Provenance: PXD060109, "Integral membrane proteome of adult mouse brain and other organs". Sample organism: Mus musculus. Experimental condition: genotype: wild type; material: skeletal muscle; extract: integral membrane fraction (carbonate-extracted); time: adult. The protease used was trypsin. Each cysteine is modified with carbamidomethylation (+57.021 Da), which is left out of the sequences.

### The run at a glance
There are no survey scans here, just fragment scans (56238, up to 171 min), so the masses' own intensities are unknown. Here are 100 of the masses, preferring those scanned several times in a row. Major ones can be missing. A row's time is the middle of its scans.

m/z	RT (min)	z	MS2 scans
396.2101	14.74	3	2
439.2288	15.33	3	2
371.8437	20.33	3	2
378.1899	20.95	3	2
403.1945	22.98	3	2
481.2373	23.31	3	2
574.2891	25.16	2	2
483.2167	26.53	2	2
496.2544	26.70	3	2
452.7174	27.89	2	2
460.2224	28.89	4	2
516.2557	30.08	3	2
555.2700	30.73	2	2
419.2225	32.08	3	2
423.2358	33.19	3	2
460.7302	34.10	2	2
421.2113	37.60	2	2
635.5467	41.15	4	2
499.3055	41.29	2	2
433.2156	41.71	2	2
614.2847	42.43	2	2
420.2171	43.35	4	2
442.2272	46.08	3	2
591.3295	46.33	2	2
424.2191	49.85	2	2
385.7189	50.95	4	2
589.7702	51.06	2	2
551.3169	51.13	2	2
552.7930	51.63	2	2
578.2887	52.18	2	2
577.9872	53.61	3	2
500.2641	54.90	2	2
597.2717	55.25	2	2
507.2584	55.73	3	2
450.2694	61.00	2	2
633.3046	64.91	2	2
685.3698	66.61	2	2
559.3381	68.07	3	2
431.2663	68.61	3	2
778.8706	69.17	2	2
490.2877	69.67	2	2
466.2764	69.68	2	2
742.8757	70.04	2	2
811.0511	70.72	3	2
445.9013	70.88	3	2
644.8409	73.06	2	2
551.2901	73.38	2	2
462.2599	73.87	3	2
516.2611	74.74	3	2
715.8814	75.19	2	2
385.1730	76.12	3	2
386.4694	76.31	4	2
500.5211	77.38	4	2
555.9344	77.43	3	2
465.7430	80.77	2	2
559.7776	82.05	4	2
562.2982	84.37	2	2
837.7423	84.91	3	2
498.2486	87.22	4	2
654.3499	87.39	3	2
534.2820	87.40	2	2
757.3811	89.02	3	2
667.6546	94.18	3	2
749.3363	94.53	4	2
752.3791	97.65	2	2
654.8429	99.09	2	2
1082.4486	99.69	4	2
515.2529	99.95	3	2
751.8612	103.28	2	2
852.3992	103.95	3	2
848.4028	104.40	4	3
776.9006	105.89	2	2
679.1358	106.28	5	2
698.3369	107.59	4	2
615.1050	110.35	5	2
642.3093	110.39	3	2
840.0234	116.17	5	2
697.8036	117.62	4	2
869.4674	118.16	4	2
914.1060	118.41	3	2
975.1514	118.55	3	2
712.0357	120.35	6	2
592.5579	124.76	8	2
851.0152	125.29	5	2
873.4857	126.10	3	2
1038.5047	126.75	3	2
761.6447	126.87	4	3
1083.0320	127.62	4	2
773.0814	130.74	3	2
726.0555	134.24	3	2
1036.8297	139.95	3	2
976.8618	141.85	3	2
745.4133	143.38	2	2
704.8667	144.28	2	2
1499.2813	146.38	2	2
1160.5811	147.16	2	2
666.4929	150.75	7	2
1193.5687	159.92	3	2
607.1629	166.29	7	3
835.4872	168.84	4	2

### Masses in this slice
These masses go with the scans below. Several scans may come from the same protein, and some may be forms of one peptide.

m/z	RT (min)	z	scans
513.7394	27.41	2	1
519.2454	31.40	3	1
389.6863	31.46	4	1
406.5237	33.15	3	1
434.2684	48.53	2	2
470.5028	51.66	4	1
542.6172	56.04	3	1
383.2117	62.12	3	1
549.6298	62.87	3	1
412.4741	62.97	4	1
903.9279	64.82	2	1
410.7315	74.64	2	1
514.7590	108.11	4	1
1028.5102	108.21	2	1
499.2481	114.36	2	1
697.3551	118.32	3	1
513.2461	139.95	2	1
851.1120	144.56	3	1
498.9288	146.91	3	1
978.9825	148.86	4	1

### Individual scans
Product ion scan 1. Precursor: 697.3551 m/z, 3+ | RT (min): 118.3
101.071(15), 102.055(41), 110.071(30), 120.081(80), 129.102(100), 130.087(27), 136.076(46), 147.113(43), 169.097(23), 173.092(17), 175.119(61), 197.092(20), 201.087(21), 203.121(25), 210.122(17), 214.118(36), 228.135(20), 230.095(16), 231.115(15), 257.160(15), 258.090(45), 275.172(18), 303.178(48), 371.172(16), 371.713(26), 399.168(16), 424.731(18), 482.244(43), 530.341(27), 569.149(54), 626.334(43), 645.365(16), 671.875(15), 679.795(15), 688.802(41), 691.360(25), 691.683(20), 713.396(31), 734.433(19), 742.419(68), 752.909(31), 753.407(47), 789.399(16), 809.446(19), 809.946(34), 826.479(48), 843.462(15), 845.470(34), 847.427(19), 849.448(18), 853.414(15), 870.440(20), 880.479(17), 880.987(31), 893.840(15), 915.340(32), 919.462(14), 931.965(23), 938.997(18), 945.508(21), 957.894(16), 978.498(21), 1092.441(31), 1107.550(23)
Ions assigned: nothing assigned
Peptide matches: no confident match

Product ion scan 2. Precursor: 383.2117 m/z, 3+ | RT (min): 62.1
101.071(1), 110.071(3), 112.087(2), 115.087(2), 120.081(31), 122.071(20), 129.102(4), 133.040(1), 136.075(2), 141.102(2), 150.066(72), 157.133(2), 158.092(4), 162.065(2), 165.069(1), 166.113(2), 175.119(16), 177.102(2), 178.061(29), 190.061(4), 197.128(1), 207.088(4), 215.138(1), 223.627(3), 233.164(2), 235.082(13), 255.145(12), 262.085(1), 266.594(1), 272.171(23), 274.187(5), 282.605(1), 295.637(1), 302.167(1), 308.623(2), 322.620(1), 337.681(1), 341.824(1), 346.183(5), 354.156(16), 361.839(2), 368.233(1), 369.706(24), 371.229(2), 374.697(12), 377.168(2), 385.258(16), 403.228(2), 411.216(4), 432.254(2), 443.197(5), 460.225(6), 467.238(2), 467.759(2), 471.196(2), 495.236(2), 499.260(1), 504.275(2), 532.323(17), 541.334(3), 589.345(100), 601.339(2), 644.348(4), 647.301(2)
Ions assigned:
120.081 immonium F
175.119 y1
460.225 y4
346.183 y3
443.197 y4-NH3
158.092 y1-NH3
541.334 b5
371.229 b3
112.087 immonium R-NH3
295.637 y5-NH3(2+)
Peptide matches:
1. KLEIGFNGNR | probable

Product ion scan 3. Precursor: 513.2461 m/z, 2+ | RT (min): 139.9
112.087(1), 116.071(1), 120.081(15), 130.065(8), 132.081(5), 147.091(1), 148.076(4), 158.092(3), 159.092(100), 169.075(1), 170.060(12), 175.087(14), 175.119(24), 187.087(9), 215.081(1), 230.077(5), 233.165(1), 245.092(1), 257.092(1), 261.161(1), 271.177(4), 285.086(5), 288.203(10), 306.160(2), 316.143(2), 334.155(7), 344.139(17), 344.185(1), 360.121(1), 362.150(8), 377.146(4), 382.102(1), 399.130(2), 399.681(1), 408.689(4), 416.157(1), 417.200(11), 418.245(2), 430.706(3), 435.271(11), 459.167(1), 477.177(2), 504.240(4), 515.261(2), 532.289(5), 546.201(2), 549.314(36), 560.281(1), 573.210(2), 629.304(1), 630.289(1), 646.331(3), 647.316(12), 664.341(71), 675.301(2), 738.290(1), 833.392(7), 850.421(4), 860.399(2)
Ions assigned:
159.092 immonium W
664.341 y5
549.314 y4
175.119 y1
344.139 b2-H2O
120.081 immonium F
647.316 y5-NH3
435.271 y3
417.200 y6-NH3(2+)
288.203 y2
362.150 b2
334.155 a2
833.392 y6-NH3
532.289 y4-NH3
230.077 int(DN)
271.177 y2-NH3
850.421 y6
504.240 prec-H2O(2+)
377.146 int(DNF)
148.076 a1
158.092 y1-NH3
646.331 y5-H2O
477.177 b3
418.245 y3-NH3
573.210 b4-H2O
459.167 b3-H2O
738.290 b5
112.087 immonium R-NH3
416.157 int(WDN)
261.161 int(FL)
233.165 int(FL-CO)
Peptide matches:
1. (+27.99)-FWDNFLR | probable

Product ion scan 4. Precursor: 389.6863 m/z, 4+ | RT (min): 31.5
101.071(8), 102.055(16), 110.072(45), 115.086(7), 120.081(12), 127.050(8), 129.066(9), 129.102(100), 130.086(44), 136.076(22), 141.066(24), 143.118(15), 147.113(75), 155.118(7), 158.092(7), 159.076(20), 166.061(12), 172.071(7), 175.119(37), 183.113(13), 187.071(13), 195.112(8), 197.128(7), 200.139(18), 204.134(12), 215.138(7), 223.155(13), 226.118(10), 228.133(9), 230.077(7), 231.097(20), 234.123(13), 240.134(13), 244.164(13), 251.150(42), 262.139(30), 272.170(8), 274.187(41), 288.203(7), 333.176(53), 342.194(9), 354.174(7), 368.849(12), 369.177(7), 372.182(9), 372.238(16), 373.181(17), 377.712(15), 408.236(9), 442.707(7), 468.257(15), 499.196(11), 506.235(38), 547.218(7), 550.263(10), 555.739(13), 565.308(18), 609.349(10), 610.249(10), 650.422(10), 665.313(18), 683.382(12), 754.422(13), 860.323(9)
Ions assigned:
129.102 y1-H2O
147.113 y1
333.176 y3
110.072 immonium H
130.086 y1-NH3
251.150 b2
262.139 y2
102.055 immonium E
555.739 b9(2+)
223.155 a2
610.249 b5
101.071 immonium Q
Peptide matches:
1. LHEDDKEQDIADK | confident

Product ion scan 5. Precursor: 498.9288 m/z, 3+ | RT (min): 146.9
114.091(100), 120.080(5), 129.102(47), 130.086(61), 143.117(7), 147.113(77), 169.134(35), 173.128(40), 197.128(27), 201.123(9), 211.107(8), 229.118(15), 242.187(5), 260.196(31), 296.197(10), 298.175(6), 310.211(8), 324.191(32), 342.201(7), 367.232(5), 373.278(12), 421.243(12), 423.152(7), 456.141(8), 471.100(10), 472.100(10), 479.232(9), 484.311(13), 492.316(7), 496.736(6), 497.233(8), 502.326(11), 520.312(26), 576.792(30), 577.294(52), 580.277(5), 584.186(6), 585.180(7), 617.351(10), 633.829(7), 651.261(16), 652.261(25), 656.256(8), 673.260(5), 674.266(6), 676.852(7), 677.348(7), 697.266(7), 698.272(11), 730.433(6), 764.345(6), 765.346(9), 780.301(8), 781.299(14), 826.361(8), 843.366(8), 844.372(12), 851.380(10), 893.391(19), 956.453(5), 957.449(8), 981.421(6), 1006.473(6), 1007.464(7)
Ions assigned: nothing assigned
Peptide matches: unidentified

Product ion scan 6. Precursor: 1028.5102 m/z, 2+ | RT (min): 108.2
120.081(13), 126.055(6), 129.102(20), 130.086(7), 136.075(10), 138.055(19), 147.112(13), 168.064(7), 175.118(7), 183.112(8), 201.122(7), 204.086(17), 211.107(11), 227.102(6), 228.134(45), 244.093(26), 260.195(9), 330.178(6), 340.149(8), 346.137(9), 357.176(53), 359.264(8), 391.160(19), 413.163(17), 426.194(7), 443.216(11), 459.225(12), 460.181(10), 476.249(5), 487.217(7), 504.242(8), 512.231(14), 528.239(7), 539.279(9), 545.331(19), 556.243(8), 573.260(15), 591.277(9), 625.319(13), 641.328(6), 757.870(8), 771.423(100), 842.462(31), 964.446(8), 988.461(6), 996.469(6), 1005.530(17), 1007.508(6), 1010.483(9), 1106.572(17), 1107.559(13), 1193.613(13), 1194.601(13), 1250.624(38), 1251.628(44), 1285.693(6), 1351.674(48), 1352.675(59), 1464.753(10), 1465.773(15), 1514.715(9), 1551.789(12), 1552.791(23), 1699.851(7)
Ions assigned:
129.102 y1-H2O
147.112 y1
443.216 b4
1514.715 y13
260.195 y2
757.870 y13(2+)
130.086 y1-NH3
Peptide matches:
1. VDIDVPDVDVHGPDWHLK | possible

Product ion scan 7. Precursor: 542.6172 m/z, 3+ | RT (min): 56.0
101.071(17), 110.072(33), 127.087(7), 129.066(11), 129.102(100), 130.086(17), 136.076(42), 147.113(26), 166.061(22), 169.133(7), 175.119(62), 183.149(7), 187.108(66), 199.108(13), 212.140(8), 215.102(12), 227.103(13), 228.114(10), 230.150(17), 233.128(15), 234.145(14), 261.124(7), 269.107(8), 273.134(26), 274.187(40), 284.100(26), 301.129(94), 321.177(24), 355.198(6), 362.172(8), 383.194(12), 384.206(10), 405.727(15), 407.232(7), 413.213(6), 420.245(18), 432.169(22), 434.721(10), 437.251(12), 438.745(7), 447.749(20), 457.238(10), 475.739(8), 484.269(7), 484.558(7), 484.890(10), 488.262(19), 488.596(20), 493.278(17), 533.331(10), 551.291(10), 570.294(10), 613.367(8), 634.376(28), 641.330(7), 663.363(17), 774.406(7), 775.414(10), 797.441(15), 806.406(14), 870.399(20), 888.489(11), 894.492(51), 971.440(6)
Ions assigned:
129.102 y1-H2O
301.129 b2
894.492 y8
136.076 immonium Y
110.072 immonium H
634.376 y6
147.113 y1
273.134 a2
321.177 y3
432.169 b3
488.596 y13(3+) isotope
447.749 y8(2+)
488.262 y13(3+)
420.245 y4
130.086 y1-NH3
663.363 y12(2+)
797.441 y7
234.145 y2
533.331 y5
362.172 int(PYT)
438.745 y8-H2O(2+)
Peptide matches:
1. YHMATKPYTIVSSK | confident

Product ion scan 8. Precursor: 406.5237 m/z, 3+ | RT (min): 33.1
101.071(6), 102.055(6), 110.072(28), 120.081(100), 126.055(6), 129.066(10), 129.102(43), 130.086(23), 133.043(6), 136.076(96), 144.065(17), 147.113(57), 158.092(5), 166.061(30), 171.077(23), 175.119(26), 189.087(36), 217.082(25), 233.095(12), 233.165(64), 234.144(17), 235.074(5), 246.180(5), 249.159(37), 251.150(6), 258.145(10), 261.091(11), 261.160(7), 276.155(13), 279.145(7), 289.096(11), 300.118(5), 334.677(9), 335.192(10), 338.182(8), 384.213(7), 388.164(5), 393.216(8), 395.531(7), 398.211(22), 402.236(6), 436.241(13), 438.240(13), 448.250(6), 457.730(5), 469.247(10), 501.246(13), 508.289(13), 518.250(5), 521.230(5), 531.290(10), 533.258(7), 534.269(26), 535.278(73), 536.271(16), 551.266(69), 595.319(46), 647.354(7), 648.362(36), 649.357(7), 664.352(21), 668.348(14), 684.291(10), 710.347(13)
Ions assigned:
189.087 a2
110.072 immonium H
175.119 y1
217.082 b2
668.348 y5
501.246 y8(2+)
469.247 y8-CH4SO(2+)
531.290 y4
334.677 y5(2+)
384.213 y6(2+)
102.055 immonium E
158.092 y1-NH3
457.730 y7(2+)
Peptide matches:
1. DTSM(+15.99)VHELNR | probable
Likely also present: FIDTTSK (2+, m/z 406.21): y1 147.113, y2 234.144, b2 261.160, y3 335.192, y4 436.241, y5 551.266, y6 664.352

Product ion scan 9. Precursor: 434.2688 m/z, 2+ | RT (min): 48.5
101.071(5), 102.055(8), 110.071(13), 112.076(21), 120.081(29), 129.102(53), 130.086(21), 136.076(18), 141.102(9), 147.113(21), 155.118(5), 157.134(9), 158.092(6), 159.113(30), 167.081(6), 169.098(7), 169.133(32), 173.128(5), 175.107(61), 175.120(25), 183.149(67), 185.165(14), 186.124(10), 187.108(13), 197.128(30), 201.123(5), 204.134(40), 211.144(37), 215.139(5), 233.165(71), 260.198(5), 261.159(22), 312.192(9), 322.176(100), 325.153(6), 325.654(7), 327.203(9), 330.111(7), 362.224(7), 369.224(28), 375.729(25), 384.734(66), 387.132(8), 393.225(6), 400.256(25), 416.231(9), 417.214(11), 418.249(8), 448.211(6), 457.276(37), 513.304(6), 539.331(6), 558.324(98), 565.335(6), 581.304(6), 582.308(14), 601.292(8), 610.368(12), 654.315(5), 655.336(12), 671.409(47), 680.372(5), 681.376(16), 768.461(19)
Ions assigned:
558.324 y5
384.734 y7(2+)
129.102 y1-H2O
671.409 y6
457.276 y4
169.133 a2
197.128 b2
375.729 y7-H2O(2+)
147.113 y1
130.086 y1-NH3
768.461 y7
327.203 y6-H2O(2+)
312.192 int(PIT)
565.335 b6
Peptide matches:
1. VPITPGK(+27.99)K | likely

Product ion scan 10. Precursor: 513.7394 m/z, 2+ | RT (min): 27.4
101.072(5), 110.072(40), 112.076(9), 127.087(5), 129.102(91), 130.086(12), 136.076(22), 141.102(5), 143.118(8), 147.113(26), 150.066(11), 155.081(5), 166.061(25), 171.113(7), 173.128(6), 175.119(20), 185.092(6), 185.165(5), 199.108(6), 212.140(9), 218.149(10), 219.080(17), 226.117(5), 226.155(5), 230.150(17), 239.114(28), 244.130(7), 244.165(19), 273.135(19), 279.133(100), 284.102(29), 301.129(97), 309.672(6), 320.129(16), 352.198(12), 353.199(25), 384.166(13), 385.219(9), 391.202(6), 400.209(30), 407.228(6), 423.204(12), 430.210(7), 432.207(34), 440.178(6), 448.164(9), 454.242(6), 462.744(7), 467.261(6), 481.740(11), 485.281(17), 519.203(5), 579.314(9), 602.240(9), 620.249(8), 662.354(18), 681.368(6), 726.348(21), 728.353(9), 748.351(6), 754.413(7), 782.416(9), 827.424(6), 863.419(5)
Ions assigned:
279.133 y2
301.129 b2
110.072 immonium H
432.207 y7(2+)
400.209 y7-CH4SO(2+)
136.076 immonium Y
726.348 y6
273.135 a2
662.354 y6-CH4SO
320.129 int(M(+15.99)AT)
384.166 b3-CH4SO
423.204 b7(2+)
481.740 prec-CH4SO(2+)
579.314 y5
602.240 b5-H2O
448.164 b3
620.249 b5
748.351 b6
407.228 y3
519.203 b4
Peptide matches:
1. YHM(+15.99)ATKPY | confident

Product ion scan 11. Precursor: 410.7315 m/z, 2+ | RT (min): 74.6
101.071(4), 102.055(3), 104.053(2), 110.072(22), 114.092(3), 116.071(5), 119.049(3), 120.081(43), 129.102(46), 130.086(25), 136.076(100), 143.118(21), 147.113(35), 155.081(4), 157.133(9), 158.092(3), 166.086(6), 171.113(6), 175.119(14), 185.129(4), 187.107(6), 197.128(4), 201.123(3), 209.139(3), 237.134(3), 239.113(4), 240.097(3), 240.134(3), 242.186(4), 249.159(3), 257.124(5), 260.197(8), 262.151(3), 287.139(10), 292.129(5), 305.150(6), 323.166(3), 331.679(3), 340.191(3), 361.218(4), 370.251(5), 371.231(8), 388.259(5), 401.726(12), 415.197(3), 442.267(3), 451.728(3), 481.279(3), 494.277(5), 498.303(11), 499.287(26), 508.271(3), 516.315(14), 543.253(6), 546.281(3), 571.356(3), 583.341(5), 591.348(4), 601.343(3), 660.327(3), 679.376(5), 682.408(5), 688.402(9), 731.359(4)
Ions assigned:
136.076 immonium Y
129.102 y1-H2O
147.113 y1
499.287 y5-NH3
130.086 y1-NH3
516.315 y5
401.726 prec-H2O(2+)
287.139 b2-H2O
260.197 y2
371.231 y3-NH3
305.150 b2
543.253 b5-H2O
679.376 y6
388.259 y3
257.124 int(GAQ)
292.129 int(YGA)
101.071 immonium Q
242.186 y2-H2O
331.679 y6-NH3(2+)
114.092 a1
340.191 y6(2+)
415.197 b4-H2O
442.267 y4-NH3
Peptide matches:
1. (+27.99)-LYGAQIK | probable

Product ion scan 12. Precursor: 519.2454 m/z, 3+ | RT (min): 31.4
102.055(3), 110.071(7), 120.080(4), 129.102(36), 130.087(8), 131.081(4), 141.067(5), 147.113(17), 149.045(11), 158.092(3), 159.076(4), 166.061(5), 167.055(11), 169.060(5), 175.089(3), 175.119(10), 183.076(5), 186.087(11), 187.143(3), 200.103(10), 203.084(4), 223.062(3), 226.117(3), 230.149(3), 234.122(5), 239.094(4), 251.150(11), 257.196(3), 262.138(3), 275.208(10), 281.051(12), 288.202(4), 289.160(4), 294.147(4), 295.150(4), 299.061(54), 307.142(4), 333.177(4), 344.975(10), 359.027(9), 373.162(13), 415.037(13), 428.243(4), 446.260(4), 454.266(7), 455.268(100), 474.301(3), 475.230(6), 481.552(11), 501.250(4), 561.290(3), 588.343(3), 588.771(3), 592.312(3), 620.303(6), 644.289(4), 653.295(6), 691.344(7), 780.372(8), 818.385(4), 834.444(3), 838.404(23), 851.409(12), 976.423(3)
The same neutral mass as scan 4, at another charge and at about the same time. Recurring here: scan 4's b2, y1, y2 and y3.
Ions assigned:
129.102 y1-H2O
147.113 y1
481.552 y12(3+)
251.150 b2
130.087 y1-NH3
110.071 immonium H
653.295 y11(2+)
644.289 y11-H2O(2+)
446.260 y4
428.243 y4-H2O
333.177 y3
818.385 y7
262.138 y2
588.771 y10(2+)
561.290 y5
102.055 immonium E
Peptide matches:
1. LHEDDKEQDIADK | probable

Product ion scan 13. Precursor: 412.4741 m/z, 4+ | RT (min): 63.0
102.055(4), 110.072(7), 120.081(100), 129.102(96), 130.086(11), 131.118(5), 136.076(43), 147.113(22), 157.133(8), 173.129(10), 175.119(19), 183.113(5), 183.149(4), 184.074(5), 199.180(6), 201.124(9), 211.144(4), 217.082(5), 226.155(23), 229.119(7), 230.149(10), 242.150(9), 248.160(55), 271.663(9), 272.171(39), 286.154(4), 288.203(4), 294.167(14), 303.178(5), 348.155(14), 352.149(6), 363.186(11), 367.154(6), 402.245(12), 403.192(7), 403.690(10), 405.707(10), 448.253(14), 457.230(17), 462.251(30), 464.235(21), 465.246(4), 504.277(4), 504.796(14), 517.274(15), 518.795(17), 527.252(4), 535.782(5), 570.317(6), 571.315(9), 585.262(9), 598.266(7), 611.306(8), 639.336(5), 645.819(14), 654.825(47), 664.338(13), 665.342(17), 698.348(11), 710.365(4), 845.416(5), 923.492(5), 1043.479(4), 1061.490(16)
Ions assigned:
120.081 immonium F
129.102 y1-H2O
248.160 y2
654.825 y11(2+)
462.251 b8(2+)
147.113 y1
464.235 y4
518.795 b9(2+)
645.819 y11-H2O(2+)
130.086 y1-NH3
363.186 y3
698.348 int(PSRDEL)
230.149 y2-H2O
585.262 int(PSRDE)
611.306 y5
923.492 b8
183.149 a2
211.144 b2
710.365 y12-NH3(2+)
102.055 immonium E
Peptide matches:
1. IPKPSRDELFTDTK | confident
Likely also present: RHYLFDVQR (3+, m/z 411.89): y1 175.119, b2 294.167, y2 303.178, y3 402.245, b3 457.230, y4 517.274, b4 570.317, y5 664.338

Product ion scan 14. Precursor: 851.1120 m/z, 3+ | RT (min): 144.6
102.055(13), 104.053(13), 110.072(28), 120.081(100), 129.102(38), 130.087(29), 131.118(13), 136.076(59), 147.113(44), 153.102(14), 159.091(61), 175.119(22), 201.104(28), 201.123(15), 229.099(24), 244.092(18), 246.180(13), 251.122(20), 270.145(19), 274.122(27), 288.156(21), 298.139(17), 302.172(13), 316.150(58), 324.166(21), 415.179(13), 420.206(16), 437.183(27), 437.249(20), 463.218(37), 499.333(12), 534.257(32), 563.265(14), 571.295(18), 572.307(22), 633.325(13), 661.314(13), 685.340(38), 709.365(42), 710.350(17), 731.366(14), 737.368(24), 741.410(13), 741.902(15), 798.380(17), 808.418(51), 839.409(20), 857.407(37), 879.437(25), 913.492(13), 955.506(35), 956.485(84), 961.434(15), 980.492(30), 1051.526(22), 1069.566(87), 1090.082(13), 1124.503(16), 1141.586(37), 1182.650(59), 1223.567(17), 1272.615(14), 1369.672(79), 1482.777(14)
Ions assigned:
120.081 immonium F
1069.566 b10
956.485 b9
1369.672 y10
159.091 immonium W
1182.650 b11
136.076 immonium Y
316.150 b3
147.113 y1
709.365 y5
685.340 y10(2+)
129.102 y1-H2O
857.407 b8
1141.586 y8
463.218 b4
955.506 y7
534.257 b5
130.087 y1-NH3
110.072 immonium H
201.104 int(PM-CO)
229.099 int(PM)
572.307 y4
324.166 int(VSH)
288.156 a3
437.249 int(SHVL)
839.409 b8-H2O
571.295 y8(2+)
298.139 b3-H2O
420.206 b8-H2O(2+)
201.123 int(SL)
1272.615 y9
104.053 immonium M
415.179 int(PMW)
661.314 int(PMWFV)
246.180 y2
633.325 b6
Peptide matches:
1. (+27.99)-SSLFAVSHVLIPMWFVHYYVK | likely
2. S(+27.99)SLFAVSHVLIPMWFVHYYVK | unlikely
3. SS(+27.99)LFAVSHVLIPMWFVHYYVK | unlikely

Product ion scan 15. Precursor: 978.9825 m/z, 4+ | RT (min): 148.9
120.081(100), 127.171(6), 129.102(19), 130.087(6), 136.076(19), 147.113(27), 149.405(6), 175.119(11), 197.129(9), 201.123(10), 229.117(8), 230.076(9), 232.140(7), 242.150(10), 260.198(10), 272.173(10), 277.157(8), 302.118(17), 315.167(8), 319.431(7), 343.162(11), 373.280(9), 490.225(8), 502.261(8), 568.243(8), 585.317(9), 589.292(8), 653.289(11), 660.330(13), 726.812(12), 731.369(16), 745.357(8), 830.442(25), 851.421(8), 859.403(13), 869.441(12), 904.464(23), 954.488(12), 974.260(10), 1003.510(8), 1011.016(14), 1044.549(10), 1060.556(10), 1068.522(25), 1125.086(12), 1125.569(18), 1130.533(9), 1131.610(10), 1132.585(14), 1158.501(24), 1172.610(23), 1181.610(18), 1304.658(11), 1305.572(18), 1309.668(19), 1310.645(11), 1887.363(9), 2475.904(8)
Ions assigned:
120.081 immonium F
1068.522 y19(2+)
1158.501 b12
904.464 y16(2+)
1172.610 y10
1309.668 y11
1181.610 y21(2+)
1305.572 b13
1011.016 y18(2+)
859.403 y7
954.488 y8-H2O
1125.086 y20(2+)
1304.658 y23(2+)
175.119 y1
343.162 int(INN(+0.98))
242.150 int(VAA)
201.123 int(SL)
230.076 int(NN(+0.98))
745.357 y6
229.117 int(LD)
315.167 b4
Peptide matches:
1. TGVGINN(+0.98)GDDVDFFVLLDNVAAEQVHSLLNCPALER | likely
2. TGVGIN(+0.98)NGDDVDFFVLLDNVAAEQVHSLLNCPALER | unlikely

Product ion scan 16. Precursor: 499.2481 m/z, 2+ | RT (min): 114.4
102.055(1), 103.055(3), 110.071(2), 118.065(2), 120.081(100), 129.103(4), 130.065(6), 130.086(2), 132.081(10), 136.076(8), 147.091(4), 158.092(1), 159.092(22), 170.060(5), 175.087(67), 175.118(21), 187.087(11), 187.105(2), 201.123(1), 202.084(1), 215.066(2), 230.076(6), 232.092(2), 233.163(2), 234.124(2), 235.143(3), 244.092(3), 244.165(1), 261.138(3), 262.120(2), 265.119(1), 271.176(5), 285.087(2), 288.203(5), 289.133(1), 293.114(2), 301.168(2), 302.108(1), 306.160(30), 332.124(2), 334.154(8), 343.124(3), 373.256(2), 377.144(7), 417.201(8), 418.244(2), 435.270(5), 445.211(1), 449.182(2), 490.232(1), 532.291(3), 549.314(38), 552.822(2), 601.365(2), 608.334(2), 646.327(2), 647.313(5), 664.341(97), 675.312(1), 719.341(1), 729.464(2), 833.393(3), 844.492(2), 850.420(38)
Relative to scan 3, the neutral mass is about 28.00 Da lighter. The peaks in common include that scan's y1, y2, y3, y4, y5 and y6. Moved by the same mass: scan 3's b2 to 334.154, b3 to 449.182.
Ions assigned:
120.081 immonium F
664.341 y5
850.420 y6
549.314 y4
306.160 a2
159.092 immonium W
175.118 y1
417.201 y6-NH3(2+)
334.154 b2
377.144 int(DNF)
230.076 int(DN)
647.313 y5-NH3
271.176 y2-NH3
435.270 y3
288.203 y2
532.291 y4-NH3
833.393 y6-NH3
646.327 y5-H2O
262.120 int(NF)
234.124 int(NF-CO)
449.182 b3
418.244 y3-NH3
490.232 int(DNFL)
158.092 y1-NH3
202.084 int(DN-CO)
Peptide matches:
1. FWDNFLR | confident

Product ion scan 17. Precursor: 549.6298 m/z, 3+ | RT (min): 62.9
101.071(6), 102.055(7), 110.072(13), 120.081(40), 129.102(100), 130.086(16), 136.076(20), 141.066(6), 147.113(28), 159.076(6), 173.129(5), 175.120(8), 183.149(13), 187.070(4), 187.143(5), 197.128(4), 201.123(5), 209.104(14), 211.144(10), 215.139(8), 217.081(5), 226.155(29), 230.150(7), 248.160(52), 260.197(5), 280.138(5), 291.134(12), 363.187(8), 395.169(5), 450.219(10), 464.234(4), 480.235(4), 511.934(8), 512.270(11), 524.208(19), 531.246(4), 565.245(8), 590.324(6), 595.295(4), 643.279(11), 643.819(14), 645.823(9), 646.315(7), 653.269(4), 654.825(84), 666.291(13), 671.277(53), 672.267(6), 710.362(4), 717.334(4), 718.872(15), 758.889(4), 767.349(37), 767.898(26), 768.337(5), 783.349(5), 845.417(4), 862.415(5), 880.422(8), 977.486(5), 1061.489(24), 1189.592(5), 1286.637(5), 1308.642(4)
Same neutral mass as scan 13, at another charge and at about the same time. Shared peaks include that scan's b2, y1, y2, y3, y4 and y11(2+).
Ions assigned:
129.102 y1-H2O
654.825 y11(2+)
248.160 y2
120.081 immonium F
147.113 y1
130.086 y1-NH3
718.872 y12(2+)
183.149 a2
512.270 y13(3+) isotope
211.144 b2
645.823 y11-H2O(2+)
511.934 y13(3+)
363.187 y3
646.315 y11-NH3(2+)
102.055 immonium E
230.150 y2-H2O
758.889 y13-NH3(2+)
1308.642 y11
710.362 y12-NH3(2+)
464.234 y4
Peptide matches:
1. IPKPSRDELFTDTK | probable
Likely also present: AHADEFPLTTDSSEK (3+, m/z 549.92): b2 209.104, b3 280.138, b4 395.169, y4 450.219, b5 524.208, y5 565.245, y6 666.291, b6 671.277, y8 880.422

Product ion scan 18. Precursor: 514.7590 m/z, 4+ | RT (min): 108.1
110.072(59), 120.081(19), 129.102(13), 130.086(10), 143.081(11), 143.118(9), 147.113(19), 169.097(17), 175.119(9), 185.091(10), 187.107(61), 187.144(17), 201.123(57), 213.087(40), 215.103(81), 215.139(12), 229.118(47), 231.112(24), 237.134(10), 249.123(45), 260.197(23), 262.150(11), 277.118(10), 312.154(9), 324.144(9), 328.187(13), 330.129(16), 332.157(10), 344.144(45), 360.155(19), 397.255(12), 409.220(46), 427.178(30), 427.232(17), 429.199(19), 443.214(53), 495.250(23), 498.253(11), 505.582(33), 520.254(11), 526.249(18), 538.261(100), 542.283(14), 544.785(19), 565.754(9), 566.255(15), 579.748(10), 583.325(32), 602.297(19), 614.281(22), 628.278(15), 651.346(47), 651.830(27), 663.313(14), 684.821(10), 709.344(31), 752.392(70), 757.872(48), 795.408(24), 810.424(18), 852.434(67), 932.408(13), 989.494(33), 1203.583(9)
Ions assigned:
215.103 b2
852.434 y7
187.107 a2
110.072 immonium H
201.123 int(DI-CO)
443.214 b4
757.872 y13(2+)
229.118 int(DI)
344.144 int(DID)
213.087 int(PD)
989.494 y8
505.582 y13(3+)
709.344 y12(2+)
651.830 y11(2+)
795.408 y6
260.197 y2
495.250 y8(2+)
602.297 y10(2+)
147.113 y1
544.785 y9(2+)
429.199 int(DVDV)
526.249 int(PDVDV)
330.129 int(DVD)
542.283 b5
663.313 int(PDVDVH)
328.187 b3
129.102 y1-H2O
397.255 y3
185.091 int(PD-CO)
237.134 int(VH)
130.086 y1-NH3
1203.583 y10
312.154 int(DVP)
324.144 int(WH)
Peptide matches:
1. VDIDVPDVDVHGPDWHLK | confident

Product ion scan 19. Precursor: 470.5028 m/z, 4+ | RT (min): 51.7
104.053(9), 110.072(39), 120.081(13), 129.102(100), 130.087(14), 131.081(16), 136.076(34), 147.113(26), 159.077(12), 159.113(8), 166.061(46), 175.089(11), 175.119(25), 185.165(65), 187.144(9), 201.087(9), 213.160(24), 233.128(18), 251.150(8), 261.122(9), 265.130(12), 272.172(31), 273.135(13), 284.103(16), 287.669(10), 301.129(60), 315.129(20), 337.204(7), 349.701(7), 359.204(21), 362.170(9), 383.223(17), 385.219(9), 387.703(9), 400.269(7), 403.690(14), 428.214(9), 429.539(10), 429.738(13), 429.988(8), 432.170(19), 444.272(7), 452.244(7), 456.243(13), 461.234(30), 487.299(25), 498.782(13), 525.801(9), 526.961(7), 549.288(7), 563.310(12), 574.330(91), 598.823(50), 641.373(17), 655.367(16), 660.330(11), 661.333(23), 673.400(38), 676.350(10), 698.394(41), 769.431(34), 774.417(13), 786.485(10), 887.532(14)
Relative to scan 7, the neutral mass is about 253.15 Da heavier. The peaks in common include scan 7's b2 and b3. Shifted by that mass: scan 7's y1 to 400.269 (y3 here), y2 to 487.299 (y4 here), y3 to 574.330 (y5 here), y4 to 673.400 (y6 here), y5 to 786.485 (y7 here).
Ions assigned:
574.330 y5
301.129 b2
110.072 immonium H
673.400 y6
136.076 immonium Y
272.172 y2
487.299 y4
175.119 y1
432.170 b3
383.223 y10(3+)
887.532 y8
273.135 a2
429.738 y15(4+)
786.485 y7
287.669 y5(2+)
362.170 int(PYT)
104.053 immonium M
525.801 y9(2+)
429.988 y15(4+) isotope
444.272 y8(2+)
337.204 y6(2+)
400.269 y3
526.961 y14(3+)
Peptide matches:
1. YHMATKPYTIVSSKPR | confident
Likely also present: VLAENLAGPGKPSR (3+, m/z 470.27): b2 213.160, y3 359.204, y6 641.373, y7 698.394, y8 769.431

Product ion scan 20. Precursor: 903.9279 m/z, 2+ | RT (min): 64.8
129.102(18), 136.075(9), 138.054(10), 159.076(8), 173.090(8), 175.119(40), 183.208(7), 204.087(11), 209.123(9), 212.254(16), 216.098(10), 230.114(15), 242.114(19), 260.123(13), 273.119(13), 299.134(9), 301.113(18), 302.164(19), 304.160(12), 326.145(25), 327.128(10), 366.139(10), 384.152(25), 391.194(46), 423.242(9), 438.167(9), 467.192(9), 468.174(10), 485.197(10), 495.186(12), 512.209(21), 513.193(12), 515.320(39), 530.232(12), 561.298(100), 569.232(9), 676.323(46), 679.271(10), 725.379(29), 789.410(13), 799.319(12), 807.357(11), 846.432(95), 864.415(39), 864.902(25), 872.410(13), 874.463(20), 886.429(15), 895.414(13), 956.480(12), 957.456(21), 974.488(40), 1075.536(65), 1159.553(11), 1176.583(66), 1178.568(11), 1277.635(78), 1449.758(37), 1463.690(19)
Ions assigned: nothing assigned
Peptide matches: no confident match

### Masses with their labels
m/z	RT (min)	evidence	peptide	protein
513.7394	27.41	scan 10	YHM(+15.99)ATKPY	Ndufb6
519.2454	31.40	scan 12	LHEDDKEQDIADK	Slc12a2
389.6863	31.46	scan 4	LHEDDKEQDIADK	Slc12a2
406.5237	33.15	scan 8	DTSM(+15.99)VHELNR	Sec61a2
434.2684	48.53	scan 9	VPITPGK(+27.99)K (uncertain)	-
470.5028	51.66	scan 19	YHMATKPYTIVSSKPR	Ndufb6
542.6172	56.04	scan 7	YHMATKPYTIVSSK	Ndufb6
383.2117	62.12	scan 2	KLEIGFNGNR	Tm9sf3
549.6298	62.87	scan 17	IPKPSRDELFTDTK	Cpt2
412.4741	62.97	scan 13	IPKPSRDELFTDTK	Cpt2
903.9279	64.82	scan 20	unassigned	-
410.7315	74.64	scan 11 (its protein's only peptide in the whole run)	(+27.99)-LYGAQIK	Cibar2 (rests on one peptide)
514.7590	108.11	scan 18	VDIDVPDVDVHGPDWHLK	Ahnak
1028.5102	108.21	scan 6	VDIDVPDVDVHGPDWHLK (uncertain)	Ahnak, if the peptide is right
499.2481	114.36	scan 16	FWDNFLR	Ndufb6
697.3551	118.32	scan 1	unassigned	-
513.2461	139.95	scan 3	(+27.99)-FWDNFLR	Ndufb6
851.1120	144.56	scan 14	(+27.99)-SSLFAVSHVLIPMWFVHYYVK (site uncertain)	Ndufb6
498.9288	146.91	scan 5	unassigned	-
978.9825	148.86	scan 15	TGVGINN(+0.98)GDDVDFFVLLDNVAAEQVHSLLNCPALER (uncertain)	Acp6

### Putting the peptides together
- Scans 3, 7, 10, 14, 16 and 19: 5 peptides of NADH dehydrogenase [ubiquinone] 1 beta subcomplex subunit 6 (Ndufb6, Q3UIU2). These scans cover residues 46-52 and 67-103 of its 128 residues.